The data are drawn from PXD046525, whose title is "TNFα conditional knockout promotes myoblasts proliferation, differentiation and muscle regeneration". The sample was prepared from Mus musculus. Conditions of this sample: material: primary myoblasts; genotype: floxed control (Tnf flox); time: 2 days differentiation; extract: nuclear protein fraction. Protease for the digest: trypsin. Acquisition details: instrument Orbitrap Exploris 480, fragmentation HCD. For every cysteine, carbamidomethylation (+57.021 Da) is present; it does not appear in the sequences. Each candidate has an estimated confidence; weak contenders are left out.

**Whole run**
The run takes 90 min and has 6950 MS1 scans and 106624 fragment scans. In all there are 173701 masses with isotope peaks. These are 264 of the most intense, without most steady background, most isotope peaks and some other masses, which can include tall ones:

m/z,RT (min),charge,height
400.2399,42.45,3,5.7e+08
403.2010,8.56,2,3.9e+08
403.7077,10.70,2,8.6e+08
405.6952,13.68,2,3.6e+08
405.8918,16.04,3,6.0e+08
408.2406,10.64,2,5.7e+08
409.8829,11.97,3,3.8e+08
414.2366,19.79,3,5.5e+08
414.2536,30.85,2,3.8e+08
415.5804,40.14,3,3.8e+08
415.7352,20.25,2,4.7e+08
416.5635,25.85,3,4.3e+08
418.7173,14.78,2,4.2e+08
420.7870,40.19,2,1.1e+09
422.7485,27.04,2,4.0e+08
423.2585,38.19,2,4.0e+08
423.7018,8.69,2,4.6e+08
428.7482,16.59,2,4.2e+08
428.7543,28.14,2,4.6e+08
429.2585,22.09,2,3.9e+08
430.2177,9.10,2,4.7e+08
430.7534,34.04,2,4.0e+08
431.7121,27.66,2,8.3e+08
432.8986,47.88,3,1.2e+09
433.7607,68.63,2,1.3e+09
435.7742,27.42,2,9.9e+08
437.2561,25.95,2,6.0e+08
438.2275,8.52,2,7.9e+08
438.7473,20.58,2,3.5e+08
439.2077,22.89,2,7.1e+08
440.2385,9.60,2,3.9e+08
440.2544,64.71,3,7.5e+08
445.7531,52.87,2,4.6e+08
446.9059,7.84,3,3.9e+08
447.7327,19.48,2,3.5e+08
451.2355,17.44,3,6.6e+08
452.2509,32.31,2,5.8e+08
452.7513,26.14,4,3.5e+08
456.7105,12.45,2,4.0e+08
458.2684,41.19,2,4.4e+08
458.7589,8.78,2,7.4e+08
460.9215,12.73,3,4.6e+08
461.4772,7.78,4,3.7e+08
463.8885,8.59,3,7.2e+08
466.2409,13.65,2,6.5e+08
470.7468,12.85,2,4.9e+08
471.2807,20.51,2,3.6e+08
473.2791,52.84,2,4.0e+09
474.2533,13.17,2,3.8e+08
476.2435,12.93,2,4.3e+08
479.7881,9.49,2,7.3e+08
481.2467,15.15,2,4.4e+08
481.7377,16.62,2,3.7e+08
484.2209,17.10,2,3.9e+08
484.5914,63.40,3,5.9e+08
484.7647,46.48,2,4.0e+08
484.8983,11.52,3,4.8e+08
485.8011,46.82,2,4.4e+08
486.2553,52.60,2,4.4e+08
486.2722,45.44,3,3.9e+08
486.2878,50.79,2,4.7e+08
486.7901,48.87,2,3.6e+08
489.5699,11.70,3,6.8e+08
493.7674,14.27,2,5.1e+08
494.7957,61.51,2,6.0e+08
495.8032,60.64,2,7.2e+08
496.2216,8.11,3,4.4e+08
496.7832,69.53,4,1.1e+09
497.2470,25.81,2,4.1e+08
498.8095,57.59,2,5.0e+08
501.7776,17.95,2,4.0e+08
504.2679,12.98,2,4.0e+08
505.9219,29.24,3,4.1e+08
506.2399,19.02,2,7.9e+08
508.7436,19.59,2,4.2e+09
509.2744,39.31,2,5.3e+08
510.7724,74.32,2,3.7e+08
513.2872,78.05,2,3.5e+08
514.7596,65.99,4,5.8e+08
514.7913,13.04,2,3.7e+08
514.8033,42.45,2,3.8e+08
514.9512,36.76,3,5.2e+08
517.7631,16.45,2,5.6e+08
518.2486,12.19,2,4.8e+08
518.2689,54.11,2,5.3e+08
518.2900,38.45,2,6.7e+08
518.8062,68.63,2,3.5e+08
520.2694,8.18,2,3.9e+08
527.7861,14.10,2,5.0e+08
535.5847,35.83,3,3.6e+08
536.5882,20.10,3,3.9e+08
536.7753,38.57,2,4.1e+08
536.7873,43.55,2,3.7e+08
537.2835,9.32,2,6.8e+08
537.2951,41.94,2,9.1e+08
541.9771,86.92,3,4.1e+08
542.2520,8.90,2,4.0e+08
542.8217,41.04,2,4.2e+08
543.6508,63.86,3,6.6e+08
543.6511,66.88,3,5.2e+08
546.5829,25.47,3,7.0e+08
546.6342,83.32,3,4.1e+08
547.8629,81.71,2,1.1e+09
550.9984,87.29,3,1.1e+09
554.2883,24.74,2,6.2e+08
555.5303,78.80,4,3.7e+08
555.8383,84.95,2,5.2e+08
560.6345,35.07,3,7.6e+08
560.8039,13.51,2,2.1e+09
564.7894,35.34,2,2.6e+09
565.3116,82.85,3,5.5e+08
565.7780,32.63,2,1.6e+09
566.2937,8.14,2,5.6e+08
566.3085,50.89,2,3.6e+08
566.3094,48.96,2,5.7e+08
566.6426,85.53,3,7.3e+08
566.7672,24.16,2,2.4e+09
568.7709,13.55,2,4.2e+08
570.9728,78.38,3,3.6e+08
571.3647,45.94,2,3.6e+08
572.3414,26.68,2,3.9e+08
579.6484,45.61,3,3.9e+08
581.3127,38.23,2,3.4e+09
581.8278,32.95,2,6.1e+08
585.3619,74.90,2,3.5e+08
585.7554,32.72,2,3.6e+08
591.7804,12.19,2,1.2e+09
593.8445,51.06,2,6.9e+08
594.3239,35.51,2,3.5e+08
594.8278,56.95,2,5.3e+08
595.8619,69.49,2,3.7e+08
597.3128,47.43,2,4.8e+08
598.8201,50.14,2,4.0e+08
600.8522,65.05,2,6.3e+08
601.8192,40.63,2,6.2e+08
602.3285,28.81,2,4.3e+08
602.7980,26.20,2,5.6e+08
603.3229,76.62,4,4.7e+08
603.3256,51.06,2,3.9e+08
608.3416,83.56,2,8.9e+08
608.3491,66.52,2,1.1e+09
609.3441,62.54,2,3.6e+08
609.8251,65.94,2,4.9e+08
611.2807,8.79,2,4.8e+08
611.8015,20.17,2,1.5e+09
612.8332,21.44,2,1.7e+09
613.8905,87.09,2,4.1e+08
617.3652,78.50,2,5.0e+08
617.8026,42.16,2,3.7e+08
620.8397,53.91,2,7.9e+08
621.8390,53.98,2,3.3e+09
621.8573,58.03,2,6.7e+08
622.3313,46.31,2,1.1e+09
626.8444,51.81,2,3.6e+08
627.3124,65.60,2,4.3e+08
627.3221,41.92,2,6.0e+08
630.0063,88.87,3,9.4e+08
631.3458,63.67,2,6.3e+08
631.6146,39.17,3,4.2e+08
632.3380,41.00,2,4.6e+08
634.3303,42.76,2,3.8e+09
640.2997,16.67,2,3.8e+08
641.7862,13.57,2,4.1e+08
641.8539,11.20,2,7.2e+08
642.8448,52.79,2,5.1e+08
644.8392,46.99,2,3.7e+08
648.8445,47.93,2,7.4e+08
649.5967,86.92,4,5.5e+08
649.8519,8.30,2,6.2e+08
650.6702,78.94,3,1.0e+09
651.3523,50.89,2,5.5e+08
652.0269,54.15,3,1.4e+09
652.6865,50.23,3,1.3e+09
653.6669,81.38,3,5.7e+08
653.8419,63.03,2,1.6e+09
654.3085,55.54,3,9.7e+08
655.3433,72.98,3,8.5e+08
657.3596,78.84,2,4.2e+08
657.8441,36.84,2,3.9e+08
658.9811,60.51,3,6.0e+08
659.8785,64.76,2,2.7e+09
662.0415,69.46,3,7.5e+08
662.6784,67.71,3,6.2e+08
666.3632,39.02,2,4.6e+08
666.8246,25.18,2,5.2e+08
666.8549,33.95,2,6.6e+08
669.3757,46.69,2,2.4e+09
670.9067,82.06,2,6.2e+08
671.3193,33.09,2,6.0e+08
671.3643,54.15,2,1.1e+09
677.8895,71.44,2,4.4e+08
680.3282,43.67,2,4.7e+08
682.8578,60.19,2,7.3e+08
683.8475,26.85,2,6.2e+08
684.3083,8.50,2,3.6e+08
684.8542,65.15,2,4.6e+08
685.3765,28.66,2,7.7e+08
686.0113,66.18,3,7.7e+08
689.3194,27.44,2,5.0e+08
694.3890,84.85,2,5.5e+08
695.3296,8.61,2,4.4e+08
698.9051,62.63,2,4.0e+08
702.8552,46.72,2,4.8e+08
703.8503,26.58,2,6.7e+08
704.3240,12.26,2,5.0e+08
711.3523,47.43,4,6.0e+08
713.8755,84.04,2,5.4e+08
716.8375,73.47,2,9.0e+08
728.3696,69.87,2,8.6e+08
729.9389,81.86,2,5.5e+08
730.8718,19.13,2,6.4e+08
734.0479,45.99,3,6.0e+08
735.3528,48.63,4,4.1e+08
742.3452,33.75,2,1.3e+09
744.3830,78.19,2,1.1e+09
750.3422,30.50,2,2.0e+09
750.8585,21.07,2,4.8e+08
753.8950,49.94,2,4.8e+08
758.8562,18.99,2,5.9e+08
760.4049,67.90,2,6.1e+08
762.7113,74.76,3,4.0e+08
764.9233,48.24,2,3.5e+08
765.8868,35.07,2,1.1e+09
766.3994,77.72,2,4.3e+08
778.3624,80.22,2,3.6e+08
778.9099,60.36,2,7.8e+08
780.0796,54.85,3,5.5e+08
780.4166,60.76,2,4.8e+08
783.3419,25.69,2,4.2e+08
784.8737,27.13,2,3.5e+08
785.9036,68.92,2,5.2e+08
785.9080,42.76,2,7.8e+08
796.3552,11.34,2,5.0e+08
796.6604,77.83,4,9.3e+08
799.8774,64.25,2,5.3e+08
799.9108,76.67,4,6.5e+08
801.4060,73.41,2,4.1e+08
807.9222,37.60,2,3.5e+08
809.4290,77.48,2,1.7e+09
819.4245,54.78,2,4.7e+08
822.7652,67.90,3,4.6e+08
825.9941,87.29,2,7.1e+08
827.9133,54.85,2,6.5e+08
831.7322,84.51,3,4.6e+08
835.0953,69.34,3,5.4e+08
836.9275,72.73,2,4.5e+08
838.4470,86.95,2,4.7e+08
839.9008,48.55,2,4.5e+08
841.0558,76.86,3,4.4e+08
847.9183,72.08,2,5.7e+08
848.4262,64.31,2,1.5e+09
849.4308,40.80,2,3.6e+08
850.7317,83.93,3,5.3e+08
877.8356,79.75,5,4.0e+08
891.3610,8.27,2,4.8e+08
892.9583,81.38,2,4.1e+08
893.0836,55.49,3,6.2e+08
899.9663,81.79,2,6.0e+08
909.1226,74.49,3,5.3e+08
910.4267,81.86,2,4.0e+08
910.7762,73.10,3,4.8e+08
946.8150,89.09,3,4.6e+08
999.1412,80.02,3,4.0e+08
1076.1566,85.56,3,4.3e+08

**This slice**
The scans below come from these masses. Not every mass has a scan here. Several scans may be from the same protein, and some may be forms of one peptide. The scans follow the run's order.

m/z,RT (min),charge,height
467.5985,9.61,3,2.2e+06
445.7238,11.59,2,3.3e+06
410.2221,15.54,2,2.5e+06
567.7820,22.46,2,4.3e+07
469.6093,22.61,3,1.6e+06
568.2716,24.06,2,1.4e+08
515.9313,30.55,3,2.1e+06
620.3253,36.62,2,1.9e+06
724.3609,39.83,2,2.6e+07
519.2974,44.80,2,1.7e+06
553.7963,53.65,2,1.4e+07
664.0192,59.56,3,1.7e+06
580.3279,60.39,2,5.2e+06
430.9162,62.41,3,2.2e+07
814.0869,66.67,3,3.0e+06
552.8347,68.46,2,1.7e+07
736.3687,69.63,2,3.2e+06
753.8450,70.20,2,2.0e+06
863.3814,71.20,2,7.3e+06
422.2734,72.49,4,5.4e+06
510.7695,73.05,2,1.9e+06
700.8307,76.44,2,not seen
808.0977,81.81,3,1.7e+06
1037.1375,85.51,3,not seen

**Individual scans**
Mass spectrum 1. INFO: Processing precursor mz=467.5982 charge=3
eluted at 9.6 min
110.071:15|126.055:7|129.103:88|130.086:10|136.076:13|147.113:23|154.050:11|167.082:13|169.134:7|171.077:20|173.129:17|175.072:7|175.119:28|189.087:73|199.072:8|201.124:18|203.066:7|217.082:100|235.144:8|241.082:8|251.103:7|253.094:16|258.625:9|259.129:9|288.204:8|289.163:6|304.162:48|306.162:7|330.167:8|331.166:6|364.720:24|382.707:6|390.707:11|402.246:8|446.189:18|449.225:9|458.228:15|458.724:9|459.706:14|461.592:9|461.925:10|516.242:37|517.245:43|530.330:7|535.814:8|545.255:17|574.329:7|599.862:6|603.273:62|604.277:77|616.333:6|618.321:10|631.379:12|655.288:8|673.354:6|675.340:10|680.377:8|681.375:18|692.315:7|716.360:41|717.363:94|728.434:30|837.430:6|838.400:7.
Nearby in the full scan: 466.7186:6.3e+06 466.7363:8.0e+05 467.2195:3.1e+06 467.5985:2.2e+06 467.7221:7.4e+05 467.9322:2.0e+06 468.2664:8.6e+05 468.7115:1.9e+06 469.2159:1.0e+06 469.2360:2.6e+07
ID: SDKDVKPTALAQK
Chance of being right: 0.99
What each peak is:
mz,ion
129.103,y1-H2O+
728.434,y7+
364.720,y7++
147.113,y1+
446.189,b4+
545.255,b5+
631.379,y6+
130.086,y1-NH3+
461.925,precursor-NH3+++
461.592,precursor-H2O+++
535.814,y10++
175.072,a2+
203.066,b2+
530.330,y5+
599.862,y11++
331.166,b3+
673.354,b6+
Likely also present: SEISPDER/2 at m/z 466.72, with y1+ 175.119, b2+ 217.082, y2+ 304.162, b3+ 330.167, y4+ 516.242, y5+ 603.273, y6+ 716.360

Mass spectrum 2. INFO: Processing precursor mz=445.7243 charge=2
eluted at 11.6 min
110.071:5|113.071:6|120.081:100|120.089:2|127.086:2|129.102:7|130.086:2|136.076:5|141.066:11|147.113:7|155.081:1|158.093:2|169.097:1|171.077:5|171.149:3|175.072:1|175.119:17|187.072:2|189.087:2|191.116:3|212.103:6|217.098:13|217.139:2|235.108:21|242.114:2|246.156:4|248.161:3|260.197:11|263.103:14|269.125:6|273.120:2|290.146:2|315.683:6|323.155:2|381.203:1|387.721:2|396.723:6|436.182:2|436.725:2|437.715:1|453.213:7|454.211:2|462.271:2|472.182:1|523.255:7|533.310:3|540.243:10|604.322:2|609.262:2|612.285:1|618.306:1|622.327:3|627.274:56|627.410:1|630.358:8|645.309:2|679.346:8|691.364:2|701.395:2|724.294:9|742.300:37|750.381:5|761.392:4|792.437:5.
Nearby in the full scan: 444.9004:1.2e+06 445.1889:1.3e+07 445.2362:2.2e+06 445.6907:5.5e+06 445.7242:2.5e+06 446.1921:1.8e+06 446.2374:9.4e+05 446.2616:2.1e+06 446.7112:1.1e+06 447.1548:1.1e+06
ID: [+26.0157]-GGAGVGSMTK
Chance of being right: 0.35
What each peak is:
mz,ion
141.066,b2+
679.346,y7+
129.102,y1-H2O+
523.255,y5+
147.113,y1+
269.125,b4+
113.071,a2+
212.103,b3+
750.381,y8+
248.161,y2+
622.327,y6+
130.086,y1-NH3+

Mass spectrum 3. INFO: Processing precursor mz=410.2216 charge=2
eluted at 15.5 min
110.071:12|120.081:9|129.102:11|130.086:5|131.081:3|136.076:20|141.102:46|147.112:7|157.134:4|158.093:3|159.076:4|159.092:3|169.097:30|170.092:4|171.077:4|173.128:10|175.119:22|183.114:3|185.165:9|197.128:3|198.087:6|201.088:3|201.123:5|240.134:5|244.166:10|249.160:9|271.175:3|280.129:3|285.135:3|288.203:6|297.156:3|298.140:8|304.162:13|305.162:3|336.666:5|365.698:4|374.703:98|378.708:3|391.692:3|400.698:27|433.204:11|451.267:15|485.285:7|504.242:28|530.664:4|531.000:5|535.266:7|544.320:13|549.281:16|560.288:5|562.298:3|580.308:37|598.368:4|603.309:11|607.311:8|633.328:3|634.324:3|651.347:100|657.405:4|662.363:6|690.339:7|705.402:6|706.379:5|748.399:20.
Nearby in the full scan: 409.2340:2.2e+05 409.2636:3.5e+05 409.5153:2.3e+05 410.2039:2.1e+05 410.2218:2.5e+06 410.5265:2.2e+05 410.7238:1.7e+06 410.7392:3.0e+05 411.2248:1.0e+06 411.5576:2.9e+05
ID: APAEYIR
Chance of being right: 0.99
What each peak is:
mz,ion
651.347,y5+
374.703,y6++
141.102,a2+
580.308,y4+
169.097,b2+
175.119,y1+
136.076,Y immonium
748.399,y6+
451.267,y3+
298.140,int PAE
288.203,y2+
240.134,b3+
365.698,y6-H2O++
634.324,y5-NH3+
201.088,int AE
158.093,y1-NH3+
562.298,y4-H2O+
271.175,y2-NH3+
280.129,int PAE-H2O

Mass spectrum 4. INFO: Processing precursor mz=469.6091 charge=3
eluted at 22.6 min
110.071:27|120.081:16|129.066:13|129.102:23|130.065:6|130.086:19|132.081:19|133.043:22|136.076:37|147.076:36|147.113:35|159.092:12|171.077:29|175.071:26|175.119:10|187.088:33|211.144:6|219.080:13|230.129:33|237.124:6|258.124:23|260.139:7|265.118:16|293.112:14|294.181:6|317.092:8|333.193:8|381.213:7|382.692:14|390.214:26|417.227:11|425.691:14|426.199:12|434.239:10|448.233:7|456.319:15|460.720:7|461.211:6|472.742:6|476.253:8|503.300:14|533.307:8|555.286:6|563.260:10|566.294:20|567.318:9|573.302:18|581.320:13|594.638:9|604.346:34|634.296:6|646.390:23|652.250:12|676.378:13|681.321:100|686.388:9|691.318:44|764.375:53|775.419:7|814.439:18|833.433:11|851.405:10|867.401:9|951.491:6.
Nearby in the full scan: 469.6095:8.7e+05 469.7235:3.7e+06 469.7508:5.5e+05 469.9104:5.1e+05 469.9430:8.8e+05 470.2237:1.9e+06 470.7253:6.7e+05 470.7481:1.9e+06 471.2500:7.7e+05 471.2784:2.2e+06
ID: RLDTSIQHPLVK
Chance of being right: 0.99
What each peak is:
mz,ion
147.113,y1+
110.071,H immonium
129.102,y1-H2O+
130.086,y1-NH3+
814.439,b7+
573.302,b5+
456.319,y4+
581.320,b10++
686.388,b6+
476.253,b8++
951.491,b8+
555.286,b5-H2O+

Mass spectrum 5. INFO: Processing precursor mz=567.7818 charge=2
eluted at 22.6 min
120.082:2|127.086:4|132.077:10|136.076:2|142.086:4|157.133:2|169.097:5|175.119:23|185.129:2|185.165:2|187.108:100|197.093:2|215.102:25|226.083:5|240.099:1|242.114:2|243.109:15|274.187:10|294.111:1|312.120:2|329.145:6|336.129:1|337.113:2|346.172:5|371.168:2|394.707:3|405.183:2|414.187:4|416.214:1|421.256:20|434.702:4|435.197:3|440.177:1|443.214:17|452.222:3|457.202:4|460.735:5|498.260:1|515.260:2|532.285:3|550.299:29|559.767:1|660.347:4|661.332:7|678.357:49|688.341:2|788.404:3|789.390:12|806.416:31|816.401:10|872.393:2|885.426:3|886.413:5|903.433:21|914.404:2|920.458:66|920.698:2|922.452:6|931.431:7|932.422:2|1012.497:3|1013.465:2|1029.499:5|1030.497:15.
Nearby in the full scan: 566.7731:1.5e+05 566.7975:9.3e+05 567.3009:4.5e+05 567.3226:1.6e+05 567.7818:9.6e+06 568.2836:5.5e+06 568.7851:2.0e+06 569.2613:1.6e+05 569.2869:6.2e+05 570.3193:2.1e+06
ID: DVNQQEFVR
Chance of being right: 0.99
What each peak is:
mz,ion
187.108,a2+
920.458,y7+
678.357,y5+
806.416,y6+
550.299,y4+
215.102,b2+
175.119,y1+
903.433,y7-NH3+
421.256,y3+
243.109,int NQ
789.390,y6-NH3+
274.187,y2+
661.332,y5-NH3+
329.145,b3+
460.735,y7++
457.202,b4+
660.347,y5-H2O+
394.707,y6-H2O++
532.285,y4-H2O+
788.404,y6-H2O+
452.222,y7-NH3++
371.168,int NQQ
312.120,b3-NH3+
120.082,F immonium
197.093,b2-H2O+
440.177,b4-NH3+

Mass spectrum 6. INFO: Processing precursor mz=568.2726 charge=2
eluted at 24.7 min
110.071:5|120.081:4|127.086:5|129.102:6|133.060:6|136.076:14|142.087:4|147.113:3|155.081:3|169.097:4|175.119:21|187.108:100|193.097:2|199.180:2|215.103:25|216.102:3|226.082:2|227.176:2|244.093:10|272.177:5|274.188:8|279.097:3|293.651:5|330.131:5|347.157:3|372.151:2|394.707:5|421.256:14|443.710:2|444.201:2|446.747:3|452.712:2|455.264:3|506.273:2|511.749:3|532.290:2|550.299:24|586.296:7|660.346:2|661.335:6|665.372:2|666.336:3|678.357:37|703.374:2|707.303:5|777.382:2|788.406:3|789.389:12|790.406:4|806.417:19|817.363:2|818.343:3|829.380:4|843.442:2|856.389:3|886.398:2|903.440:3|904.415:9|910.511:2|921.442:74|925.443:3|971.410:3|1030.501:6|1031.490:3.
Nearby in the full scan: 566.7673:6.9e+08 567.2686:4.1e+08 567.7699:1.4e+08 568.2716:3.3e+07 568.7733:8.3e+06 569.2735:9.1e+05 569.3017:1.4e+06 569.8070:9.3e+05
Compared with scan 5, this peptide measures about 0.98 Da heavier. Shared peaks include that scan's b2+, y1+, y2+, y3+, y4+, y5+ and y6+. Moved by the same mass: that scan's b3+ to 330.131, y7+ to 921.442.
ID: DVN[+0.9840]QQEFVR
Chance of being right: 0.99
What each peak is:
mz,ion
187.108,a2+
921.442,y7+
678.357,y5+
215.103,b2+
550.299,y4+
175.119,y1+
806.417,y6+
421.256,y3+
789.389,y6-NH3+
244.093,int N[+0.9840]Q
904.415,y7-NH3+
274.188,y2+
661.335,y5-NH3+
394.707,y6-H2O++
330.131,b3+
120.081,F immonium
903.440,y7-H2O+
788.406,y6-H2O+
372.151,int N[+0.9840]QQ
532.290,y4-H2O+
452.712,y7-NH3++
660.346,y5-H2O+

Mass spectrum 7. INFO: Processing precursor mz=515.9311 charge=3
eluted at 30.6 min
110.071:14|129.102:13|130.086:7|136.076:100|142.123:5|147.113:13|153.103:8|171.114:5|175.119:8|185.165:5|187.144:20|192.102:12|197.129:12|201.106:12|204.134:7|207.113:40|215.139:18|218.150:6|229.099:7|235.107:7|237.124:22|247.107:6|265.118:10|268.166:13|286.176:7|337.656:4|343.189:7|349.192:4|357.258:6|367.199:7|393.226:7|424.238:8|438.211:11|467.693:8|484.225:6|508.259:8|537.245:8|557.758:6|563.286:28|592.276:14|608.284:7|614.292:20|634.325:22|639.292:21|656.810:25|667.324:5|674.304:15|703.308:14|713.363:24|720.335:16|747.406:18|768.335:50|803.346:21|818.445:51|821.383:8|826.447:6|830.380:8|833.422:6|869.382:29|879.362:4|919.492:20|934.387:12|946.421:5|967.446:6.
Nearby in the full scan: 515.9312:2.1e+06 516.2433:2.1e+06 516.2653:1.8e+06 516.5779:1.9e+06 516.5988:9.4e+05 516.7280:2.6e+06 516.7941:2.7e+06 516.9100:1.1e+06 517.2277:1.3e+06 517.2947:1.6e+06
ID: YLHEAVLQNEMAK
Chance of being right: 0.99
What each peak is:
mz,ion
136.076,Y immonium
713.363,b6+
614.292,b5+
720.335,y6+
592.276,y5+
110.071,H immonium
703.308,y6-NH3+
129.102,y1-H2O+
147.113,y1+
130.086,y1-NH3+
833.422,y7+
826.447,b7+
218.150,y2+
349.192,y3+
Likely also present: AYPTFHYYHYGK/3 at m/z 516.24, with y2+ 204.134, b2+ 235.107, y3+ 367.199, y5+ 667.324, y6+ 830.380, y7+ 967.446

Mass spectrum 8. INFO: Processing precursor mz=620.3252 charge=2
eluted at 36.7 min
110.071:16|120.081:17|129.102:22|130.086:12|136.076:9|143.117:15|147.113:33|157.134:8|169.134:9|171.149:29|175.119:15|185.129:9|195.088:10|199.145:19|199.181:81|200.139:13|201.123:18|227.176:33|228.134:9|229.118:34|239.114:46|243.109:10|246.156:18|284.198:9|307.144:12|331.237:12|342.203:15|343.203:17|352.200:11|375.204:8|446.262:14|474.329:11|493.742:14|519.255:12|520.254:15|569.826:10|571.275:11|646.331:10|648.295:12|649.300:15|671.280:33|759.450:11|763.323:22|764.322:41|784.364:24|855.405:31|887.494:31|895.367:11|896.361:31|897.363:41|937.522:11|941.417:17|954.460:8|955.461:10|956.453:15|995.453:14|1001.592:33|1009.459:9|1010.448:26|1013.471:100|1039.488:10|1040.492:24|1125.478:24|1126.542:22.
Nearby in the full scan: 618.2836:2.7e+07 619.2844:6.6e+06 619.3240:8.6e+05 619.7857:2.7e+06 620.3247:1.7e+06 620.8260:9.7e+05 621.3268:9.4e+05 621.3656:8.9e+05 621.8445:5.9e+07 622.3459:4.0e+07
ID: ILGTAISNYCK
Chance of being right: 0.99
What each peak is:
mz,ion
1013.471,y9+
199.181,a2+
147.113,y1+
671.280,y5+
227.176,b2+
855.405,y7+
784.364,y6+
1126.542,y10+
129.102,y1-H2O+
956.453,y8+
995.453,y9-H2O+
130.086,y1-NH3+
307.144,y2+
136.076,Y immonium
284.198,b3+

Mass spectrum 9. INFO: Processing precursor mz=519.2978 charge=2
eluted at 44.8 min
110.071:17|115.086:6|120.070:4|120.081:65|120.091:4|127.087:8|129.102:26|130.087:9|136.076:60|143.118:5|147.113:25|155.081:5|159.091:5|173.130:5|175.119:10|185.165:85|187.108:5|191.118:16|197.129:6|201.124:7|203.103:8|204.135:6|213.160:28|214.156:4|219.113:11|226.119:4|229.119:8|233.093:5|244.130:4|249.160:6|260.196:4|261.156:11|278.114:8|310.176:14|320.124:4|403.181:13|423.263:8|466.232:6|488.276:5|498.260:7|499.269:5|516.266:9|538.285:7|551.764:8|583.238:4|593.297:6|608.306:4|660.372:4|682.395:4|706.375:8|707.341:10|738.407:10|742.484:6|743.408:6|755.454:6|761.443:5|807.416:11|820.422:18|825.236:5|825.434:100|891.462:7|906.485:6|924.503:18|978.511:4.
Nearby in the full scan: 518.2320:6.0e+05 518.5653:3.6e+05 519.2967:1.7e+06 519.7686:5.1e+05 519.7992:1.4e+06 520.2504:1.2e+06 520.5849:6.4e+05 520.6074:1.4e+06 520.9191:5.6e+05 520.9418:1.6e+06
ID: IVSSLDLYK
Chance of being right: 0.99
What each peak is:
mz,ion
825.434,y7+
185.165,a2+
136.076,Y immonium
213.160,b2+
129.102,y1-H2O+
147.113,y1+
924.503,y8+
310.176,y2+
403.181,int SSLD
738.407,y6+
130.087,y1-NH3+
423.263,y3+
229.119,int LD
201.124,int SL
538.285,y4+
906.485,y8-H2O+
173.130,int SL-CO
187.108,int VS

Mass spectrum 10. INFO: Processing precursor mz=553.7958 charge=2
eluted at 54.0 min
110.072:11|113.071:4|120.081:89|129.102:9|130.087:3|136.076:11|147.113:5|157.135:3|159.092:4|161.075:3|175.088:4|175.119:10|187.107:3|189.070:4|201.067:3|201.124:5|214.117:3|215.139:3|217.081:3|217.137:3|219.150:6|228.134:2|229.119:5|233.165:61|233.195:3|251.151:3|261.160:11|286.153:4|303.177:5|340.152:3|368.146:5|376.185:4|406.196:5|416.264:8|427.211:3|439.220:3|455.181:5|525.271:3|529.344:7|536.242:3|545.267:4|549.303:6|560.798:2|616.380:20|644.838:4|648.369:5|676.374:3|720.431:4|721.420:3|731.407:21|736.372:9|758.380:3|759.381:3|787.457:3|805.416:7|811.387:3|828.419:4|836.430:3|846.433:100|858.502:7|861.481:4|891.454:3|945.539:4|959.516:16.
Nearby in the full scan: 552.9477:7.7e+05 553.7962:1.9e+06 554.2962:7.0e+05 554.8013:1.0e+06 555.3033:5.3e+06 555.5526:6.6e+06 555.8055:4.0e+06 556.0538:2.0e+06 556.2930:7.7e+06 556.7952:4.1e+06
ID: FLDDSILQR
Chance of being right: 0.99
What each peak is:
mz,ion
846.433,y7+
120.081,F immonium
233.165,a2+
731.407,y6+
616.380,y5+
959.516,y8+
261.160,b2+
175.119,y1+
416.264,y3+
529.344,y4+
201.124,int SI
229.119,int LD
303.177,y2+
286.153,y2-NH3+
828.419,y7-H2O+
376.185,b3+

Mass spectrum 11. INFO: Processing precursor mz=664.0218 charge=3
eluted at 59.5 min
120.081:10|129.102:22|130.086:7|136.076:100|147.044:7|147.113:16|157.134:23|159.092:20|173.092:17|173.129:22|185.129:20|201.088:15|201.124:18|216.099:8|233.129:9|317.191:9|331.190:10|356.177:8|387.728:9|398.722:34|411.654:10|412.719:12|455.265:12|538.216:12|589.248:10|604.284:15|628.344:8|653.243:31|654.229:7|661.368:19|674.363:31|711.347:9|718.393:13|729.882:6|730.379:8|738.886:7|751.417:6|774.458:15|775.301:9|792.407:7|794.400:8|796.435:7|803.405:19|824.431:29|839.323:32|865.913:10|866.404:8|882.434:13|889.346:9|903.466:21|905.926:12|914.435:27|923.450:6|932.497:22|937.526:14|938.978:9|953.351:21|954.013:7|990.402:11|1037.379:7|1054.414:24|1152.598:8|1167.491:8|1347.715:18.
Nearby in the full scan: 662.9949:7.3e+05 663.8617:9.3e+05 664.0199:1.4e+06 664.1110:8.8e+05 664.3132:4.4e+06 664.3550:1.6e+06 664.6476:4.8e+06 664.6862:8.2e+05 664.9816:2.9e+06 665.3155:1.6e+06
ID: LASIEEPSEIKEQLFEK
Chance of being right: 0.90
What each peak is:
mz,ion
674.363,y11++
157.134,a2+
129.102,y1-H2O+
903.466,y15++
185.129,b2+
803.405,y13++
1347.715,y11+
147.113,y1+
120.081,F immonium
938.978,y16++
794.400,y13-H2O++
730.379,y12-NH3++
130.086,y1-NH3+
738.886,y12++
729.882,y12-H2O++

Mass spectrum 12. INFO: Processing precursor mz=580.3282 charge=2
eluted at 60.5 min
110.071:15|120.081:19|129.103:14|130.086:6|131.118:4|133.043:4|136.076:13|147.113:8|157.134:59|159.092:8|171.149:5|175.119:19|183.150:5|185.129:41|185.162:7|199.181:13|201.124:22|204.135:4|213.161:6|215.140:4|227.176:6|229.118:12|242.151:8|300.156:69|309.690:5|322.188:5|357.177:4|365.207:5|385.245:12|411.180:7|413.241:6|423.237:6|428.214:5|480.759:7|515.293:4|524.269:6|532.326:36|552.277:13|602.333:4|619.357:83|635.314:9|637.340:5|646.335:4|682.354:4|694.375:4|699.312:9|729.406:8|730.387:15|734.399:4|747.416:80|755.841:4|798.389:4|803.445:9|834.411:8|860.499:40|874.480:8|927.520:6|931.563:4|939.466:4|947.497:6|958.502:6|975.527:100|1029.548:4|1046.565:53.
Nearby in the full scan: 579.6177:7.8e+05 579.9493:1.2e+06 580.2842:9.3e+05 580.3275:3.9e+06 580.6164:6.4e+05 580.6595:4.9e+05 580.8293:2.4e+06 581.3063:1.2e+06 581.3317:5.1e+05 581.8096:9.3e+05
ID: IADLQSPLFR
Chance of being right: 0.99
What each peak is:
mz,ion
975.527,y8+
619.357,y5+
747.416,y6+
300.156,b3+
157.134,a2+
1046.565,y9+
185.129,b2+
860.499,y7+
532.326,y4+
201.124,int DL-CO
175.119,y1+
120.081,F immonium
730.387,y6-NH3+
385.245,a4+
229.118,int DL
729.406,y6-H2O+
242.151,int LQ
413.241,b4+
958.502,y8-NH3+
524.269,b5-NH3+
365.207,y6-H2O++
322.188,y2+
428.214,int ADLQ
357.177,int DLQ
602.333,y5-NH3+

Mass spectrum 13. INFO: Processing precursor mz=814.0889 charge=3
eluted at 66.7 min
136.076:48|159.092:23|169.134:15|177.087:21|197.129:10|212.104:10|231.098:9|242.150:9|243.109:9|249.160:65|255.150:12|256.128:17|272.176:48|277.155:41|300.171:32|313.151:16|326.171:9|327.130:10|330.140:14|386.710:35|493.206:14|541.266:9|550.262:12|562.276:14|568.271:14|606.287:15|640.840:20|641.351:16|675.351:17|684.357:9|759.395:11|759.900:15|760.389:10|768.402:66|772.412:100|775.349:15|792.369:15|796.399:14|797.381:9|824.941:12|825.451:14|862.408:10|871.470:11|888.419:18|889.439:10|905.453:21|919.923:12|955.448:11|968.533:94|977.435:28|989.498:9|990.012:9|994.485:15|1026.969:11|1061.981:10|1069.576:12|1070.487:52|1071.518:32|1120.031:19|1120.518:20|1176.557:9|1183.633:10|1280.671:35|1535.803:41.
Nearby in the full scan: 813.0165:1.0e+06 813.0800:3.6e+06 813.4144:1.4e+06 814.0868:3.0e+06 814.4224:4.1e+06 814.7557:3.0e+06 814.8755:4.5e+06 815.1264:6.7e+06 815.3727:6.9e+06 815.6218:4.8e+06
ID: WLYSNQIPASPNTPVPIYHSR
Chance of being right: 0.99
What each peak is:
mz,ion
772.412,y6+
968.533,y8+
768.402,y14++
249.160,int LY-CO
272.176,a2+
136.076,Y immonium
1535.803,y14+
277.155,int LY
1280.671,y11+
386.710,y6++
300.171,b2+
159.092,W immonium
905.453,b7+
640.840,y11++
888.419,b7-NH3+
256.128,int PAS
675.351,y5+
313.151,int PNT
792.369,b6+
759.900,y14-NH3++
169.134,int PV-CO
775.349,b6-NH3+
330.140,int SNQ
493.206,int YSNQ
562.276,y4+
568.271,int PASPNT
550.262,b4+
824.941,y15++
1069.576,y9+
759.395,y14-H2O++
871.470,y7+
212.104,int PN
1183.633,y10+
197.129,int PV
989.498,y18++
684.357,y12++
243.109,int NQ
242.150,int QI

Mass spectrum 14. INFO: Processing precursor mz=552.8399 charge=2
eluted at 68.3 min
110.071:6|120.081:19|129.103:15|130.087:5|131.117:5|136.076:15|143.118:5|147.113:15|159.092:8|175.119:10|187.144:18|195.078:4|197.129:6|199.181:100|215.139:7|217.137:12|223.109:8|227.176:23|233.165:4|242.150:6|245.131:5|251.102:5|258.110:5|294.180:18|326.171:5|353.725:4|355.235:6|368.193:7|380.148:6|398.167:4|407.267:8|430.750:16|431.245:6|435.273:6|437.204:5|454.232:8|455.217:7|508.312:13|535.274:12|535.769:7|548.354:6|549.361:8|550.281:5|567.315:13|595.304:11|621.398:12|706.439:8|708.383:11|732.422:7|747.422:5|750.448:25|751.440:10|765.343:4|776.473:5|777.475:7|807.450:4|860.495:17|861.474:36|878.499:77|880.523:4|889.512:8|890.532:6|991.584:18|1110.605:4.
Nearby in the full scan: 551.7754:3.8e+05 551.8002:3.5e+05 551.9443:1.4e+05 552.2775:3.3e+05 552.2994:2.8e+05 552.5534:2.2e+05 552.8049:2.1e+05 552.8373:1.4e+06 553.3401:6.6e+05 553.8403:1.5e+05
ID: IIQELTIFK
Chance of being right: 0.99
What each peak is:
mz,ion
199.181,a2+
878.499,y7+
861.474,y7-NH3+
750.448,y6+
227.176,b2+
120.081,F immonium
294.180,y2+
187.144,int LT-CO
991.584,y8+
860.495,y7-H2O+
430.750,y7-H2O++
147.113,y1+
129.103,y1-H2O+
508.312,y4+
621.398,y5+
407.267,y3+
215.139,int LT
355.235,b3+
242.150,int IQ
431.245,y7-NH3++
197.129,int LT-H2O
130.087,y1-NH3+
258.110,int QE

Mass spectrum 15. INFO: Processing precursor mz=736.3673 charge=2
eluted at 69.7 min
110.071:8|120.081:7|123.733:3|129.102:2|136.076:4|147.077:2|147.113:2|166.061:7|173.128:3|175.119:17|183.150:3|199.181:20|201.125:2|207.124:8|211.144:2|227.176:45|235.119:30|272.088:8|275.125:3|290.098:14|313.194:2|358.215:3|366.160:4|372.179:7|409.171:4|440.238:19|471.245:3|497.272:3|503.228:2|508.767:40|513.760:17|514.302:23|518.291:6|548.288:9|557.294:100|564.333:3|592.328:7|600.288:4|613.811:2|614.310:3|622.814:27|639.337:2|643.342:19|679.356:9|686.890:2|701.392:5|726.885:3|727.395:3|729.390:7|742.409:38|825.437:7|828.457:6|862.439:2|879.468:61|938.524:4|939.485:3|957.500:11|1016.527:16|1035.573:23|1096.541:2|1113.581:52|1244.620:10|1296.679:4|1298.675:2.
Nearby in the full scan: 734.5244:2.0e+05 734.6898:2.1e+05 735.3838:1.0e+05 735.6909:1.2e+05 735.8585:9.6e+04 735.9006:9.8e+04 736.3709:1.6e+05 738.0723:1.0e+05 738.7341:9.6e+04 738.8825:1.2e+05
ID: SSDFPLSVDTIYK
Chance of being right: 0.90
What each peak is:
mz,ion
1035.573,y9+
290.098,b3+
272.088,b3-H2O+
120.081,F immonium
825.437,y7+
518.291,y9++
938.524,y8+
136.076,Y immonium
129.102,y1-H2O+
639.337,y5+
147.113,y1+
147.077,a2+

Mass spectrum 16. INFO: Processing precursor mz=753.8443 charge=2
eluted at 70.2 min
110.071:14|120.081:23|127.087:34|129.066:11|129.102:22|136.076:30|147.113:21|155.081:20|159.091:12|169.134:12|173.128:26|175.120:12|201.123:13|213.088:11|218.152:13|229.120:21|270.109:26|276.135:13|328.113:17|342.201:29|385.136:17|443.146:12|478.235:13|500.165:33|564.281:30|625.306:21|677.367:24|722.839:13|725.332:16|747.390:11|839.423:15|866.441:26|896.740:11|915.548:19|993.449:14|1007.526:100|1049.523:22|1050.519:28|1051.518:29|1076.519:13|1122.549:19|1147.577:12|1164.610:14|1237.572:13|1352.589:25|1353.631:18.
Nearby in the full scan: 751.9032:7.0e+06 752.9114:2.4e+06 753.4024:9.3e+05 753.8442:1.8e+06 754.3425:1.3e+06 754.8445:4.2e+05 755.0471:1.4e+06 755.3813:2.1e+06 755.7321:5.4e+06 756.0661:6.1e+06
ID: GPDDDPATLFEMAK
Chance of being right: 0.99
What each peak is:
mz,ion
1007.526,y9+
127.087,a2+
500.165,b5+
270.109,b3+
1352.589,y12+
120.081,F immonium
129.102,y1-H2O+
147.113,y1+
625.306,y5+
155.081,b2+
1122.549,y10+
385.136,b4+
328.113,int PDD
725.332,y13++
839.423,y7+
478.235,y4+
218.152,y2+
1237.572,y11+
201.123,y2-NH3+
213.088,int PD

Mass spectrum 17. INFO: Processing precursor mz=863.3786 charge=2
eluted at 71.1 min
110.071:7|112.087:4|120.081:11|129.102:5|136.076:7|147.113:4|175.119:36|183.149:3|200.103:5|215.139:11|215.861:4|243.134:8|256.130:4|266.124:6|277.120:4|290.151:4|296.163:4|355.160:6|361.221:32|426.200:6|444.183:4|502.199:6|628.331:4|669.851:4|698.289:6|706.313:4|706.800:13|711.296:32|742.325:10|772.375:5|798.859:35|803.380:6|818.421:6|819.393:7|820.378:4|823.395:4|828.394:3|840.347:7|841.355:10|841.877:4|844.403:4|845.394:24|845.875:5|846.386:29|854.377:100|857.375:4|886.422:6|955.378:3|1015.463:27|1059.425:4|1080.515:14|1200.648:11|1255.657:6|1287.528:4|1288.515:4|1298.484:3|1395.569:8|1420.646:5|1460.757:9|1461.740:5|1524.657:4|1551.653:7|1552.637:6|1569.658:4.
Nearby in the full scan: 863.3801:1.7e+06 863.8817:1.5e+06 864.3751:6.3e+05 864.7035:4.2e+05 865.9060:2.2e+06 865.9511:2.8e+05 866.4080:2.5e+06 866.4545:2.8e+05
ID: ELAPYDENWFYTR plus a sodium ion in place of a proton (+21.982 Da), site not determined
Chance of being right: 0.90
What each peak is:
mz,ion
854.377,precursor-H2O++
175.119,y1+
798.859,y12++
711.296,b6+
1015.463,y7+
706.800,y10++
215.139,a2+
120.081,F immonium
742.325,y11++
1395.569,y10-NH3+
243.134,b2+
840.347,b7+
1551.653,b12+
136.076,Y immonium
698.289,y10-NH3++
886.422,y6+
772.375,y5+
296.163,b3-H2O+
112.087,R-NH3 immonium
1287.528,b10+

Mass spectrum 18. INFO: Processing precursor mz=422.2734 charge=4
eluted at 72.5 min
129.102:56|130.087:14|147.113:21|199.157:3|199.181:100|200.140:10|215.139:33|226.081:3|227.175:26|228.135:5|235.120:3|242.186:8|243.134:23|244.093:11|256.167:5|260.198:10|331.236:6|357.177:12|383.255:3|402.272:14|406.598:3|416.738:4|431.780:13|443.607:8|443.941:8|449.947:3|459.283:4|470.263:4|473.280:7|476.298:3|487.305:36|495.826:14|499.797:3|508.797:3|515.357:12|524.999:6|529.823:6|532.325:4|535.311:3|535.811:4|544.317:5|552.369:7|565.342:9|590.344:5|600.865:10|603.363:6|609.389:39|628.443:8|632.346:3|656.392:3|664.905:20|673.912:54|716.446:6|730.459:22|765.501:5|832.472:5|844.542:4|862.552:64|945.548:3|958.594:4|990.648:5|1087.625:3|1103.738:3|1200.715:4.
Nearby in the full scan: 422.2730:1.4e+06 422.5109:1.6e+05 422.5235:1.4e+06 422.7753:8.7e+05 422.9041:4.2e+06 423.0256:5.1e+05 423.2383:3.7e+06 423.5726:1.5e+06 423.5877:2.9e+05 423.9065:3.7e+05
ID: LILENLKPHLLAALK
Chance of being right: 0.99
What each peak is:
mz,ion
199.181,a2+
862.552,y8+
129.102,y1-H2O+
673.912,y12++
609.389,y11++
487.305,y13+++
215.139,int LE-CO
227.175,b2+
243.134,int LE
730.459,y13++
147.113,y1+
664.905,y12-H2O++
495.826,y9++
130.087,y1-NH3+
402.272,y4+
431.780,y8++
515.357,y5+
357.177,int LEN
244.093,int EN
260.198,y2+
200.140,int NL-CO
565.342,b5-H2O+
628.443,y6+
242.186,y2-H2O+
552.369,y10++
524.999,y14+++
603.363,int PHLLAA
331.236,y3+
529.823,b9++
990.648,y9+
765.501,y7+
228.135,int NL
256.167,int LAA
532.325,int PHLLA
470.263,int ILEN
235.120,int PH
476.298,b13+++
406.598,y11+++
226.081,int EN-H2O
383.255,y7++
1103.738,y10+

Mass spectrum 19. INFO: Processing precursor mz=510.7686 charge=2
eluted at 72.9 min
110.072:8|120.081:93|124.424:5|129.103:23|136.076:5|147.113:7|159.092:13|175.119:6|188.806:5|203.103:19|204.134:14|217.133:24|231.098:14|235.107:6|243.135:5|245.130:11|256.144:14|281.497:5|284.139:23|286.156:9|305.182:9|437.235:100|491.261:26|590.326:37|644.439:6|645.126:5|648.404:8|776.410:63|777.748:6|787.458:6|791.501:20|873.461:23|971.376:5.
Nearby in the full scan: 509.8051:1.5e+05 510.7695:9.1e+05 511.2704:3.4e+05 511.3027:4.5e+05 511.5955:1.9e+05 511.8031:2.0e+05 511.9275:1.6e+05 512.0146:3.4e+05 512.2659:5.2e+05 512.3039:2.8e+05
ID: FPWVWTGK
Chance of being right: 0.99
What each peak is:
mz,ion
437.235,y7++
120.081,F immonium
776.410,y6+
590.326,y5+
491.261,y4+
217.133,a2+
284.139,int PW
129.103,y1-H2O+
873.461,y7+
204.134,y2+
256.144,int PW-CO
159.092,W immonium
245.130,b2+
286.156,int WV
305.182,y3+
147.113,y1+

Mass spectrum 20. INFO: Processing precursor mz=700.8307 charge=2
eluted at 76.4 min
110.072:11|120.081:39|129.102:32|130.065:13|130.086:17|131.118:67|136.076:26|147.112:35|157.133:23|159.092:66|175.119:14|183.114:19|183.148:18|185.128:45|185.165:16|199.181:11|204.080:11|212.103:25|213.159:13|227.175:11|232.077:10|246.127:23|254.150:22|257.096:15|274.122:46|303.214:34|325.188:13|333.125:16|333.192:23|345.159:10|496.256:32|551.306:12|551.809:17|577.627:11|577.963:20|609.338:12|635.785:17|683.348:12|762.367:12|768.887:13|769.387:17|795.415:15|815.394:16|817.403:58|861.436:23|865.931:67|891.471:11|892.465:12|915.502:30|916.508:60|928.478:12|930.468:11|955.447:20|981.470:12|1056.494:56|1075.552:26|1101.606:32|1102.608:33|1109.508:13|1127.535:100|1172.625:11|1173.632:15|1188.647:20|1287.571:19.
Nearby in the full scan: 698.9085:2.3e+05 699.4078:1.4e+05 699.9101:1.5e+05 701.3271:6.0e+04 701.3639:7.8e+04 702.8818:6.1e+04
ID: LCATCWLYWK
Chance of being right: 0.99
What each peak is:
mz,ion
1127.535,y8+
159.092,W immonium
1056.494,y7+
274.122,b2+
147.112,y1+
496.256,y3+
129.102,y1-H2O+
136.076,Y immonium
246.127,a2+
333.192,y2+
955.447,y6+
1287.571,y9+
130.086,y1-NH3+
333.125,int CAT
795.415,y5+
609.338,y4+
345.159,b3+

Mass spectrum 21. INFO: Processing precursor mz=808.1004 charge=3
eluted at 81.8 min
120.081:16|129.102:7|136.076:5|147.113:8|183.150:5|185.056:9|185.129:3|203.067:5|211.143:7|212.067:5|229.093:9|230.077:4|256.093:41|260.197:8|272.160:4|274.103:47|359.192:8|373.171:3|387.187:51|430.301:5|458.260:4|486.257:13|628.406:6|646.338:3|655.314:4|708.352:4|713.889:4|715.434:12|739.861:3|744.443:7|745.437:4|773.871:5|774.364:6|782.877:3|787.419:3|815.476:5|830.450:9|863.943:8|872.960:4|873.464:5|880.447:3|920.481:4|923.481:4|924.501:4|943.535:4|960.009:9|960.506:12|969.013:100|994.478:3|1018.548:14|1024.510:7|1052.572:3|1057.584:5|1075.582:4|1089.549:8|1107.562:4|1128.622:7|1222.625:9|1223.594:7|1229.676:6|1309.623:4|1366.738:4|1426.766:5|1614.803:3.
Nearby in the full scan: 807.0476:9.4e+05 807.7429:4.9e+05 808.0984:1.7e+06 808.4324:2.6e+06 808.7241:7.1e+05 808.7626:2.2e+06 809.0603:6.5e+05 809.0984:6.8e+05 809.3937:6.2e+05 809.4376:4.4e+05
ID: DSALVPLLSCHTANIDSPASILK
Chance of being right: 0.90
What each peak is:
mz,ion
969.013,y18++
387.187,b4+
274.103,b3+
256.093,b3-H2O+
1018.548,y19++
486.257,b5+
960.506,y18-NH3++
715.434,y7+
185.056,b2-H2O+
960.009,y18-H2O++
830.450,y8+
260.197,y2+
863.943,y16++
359.192,a4+
147.113,y1+
211.143,int PL
1128.622,y11+
129.102,y1-H2O+
1229.676,y12+
628.406,y6+
203.067,b2+
183.150,int PL-CO
1057.584,y10+
458.260,a5+
1366.738,y13+
708.352,int PLLSCH
943.535,y9+
272.160,int SAL
920.481,y17++
185.129,int AL

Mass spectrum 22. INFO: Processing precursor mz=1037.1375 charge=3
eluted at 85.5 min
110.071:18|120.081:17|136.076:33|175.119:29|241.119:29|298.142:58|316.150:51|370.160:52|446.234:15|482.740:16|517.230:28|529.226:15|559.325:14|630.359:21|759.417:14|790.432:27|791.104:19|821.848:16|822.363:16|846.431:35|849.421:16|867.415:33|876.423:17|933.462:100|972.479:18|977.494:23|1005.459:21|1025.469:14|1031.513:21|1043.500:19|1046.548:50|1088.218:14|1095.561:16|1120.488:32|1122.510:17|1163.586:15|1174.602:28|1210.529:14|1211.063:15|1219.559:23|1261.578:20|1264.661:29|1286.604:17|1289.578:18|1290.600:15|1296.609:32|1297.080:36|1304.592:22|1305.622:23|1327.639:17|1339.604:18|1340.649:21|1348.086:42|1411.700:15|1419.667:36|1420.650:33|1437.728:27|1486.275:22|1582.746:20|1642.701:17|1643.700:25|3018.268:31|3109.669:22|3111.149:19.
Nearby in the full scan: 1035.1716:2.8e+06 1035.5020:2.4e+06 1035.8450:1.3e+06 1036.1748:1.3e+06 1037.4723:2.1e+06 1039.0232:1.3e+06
ID: VSEVSSTCYNTADIYSLVDEFSLCGHR
Chance of being right: 0.90
What each peak is:
mz,ion
298.142,b3-H2O+
316.150,b3+
1348.086,y23++
1419.667,y12+
136.076,Y immonium
1120.488,y9+
175.119,y1+
1219.559,y10+
1304.592,y22++
1005.459,y8+
1582.746,y13+
110.071,H immonium
1339.604,y23-NH3++
120.081,F immonium
876.423,y7+
529.226,y4+
1210.529,y20++

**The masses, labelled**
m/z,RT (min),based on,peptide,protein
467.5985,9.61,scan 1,SDKDVKPTALAQK,Sacs
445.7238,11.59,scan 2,[+26.0157]-GGAGVGSMTK (only a guess),"Rps19, if the peptide is right"
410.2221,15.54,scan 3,APAEYIR,Sacs
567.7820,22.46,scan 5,DVNQQEFVR,Rps19
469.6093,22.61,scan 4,RLDTSIQHPLVK,Sacs
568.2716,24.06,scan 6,DVN[+0.9840]QQEFVR,Rps19
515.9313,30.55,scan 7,YLHEAVLQNEMAK,Sacs
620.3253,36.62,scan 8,ILGTAISNYCK,Sacs
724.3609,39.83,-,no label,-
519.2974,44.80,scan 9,IVSSLDLYK,Sacs
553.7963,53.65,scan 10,FLDDSILQR,Sacs
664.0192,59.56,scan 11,LASIEEPSEIKEQLFEK,Sacs
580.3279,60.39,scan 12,IADLQSPLFR,Sacs
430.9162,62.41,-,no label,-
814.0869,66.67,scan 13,WLYSNQIPASPNTPVPIYHSR,Sacs
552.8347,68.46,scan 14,IIQELTIFK,Sacs
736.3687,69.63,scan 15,SSDFPLSVDTIYK,Sacs
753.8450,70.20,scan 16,GPDDDPATLFEMAK,Sacs
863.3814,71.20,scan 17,"ELAPYDENWFYTR plus a sodium ion in place of a proton (+21.982 Da), site not determined",Rps19
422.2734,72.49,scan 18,LILENLKPHLLAALK,Sacs
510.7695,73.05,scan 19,FPWVWTGK,Sacs
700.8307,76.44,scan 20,LCATCWLYWK,Mta3
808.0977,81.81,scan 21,DSALVPLLSCHTANIDSPASILK,Sacs
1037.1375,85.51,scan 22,VSEVSSTCYNTADIYSLVDEFSLCGHR,Sacs

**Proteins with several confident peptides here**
- Scans 1, 3, 4, 7, 8, 9, 10, 11, 12, 13, 14, 15, 16, 18, 19, 21 and 22: 17 peptides of Sacsin (Sacs, Q9JLC8). These scans cover residues 351-361, 520-532, 710-724, 856-867, 922-930, 1277-1284, 1367-1387, 1658-1684, 1776-1799, 1995-2003, 2324-2336, 3343-3365, 3506-3522, 3661-3667, 4238-4246 and 4499-4511 of its 4582 residues.
- Scans 5, 6 and 17: 2 peptides of Small ribosomal subunit protein eS19 (Rps19, Q9CZX8). These scans cover residues 8-16 and 44-56 of its 145 residues. Scan 2 may belong here too.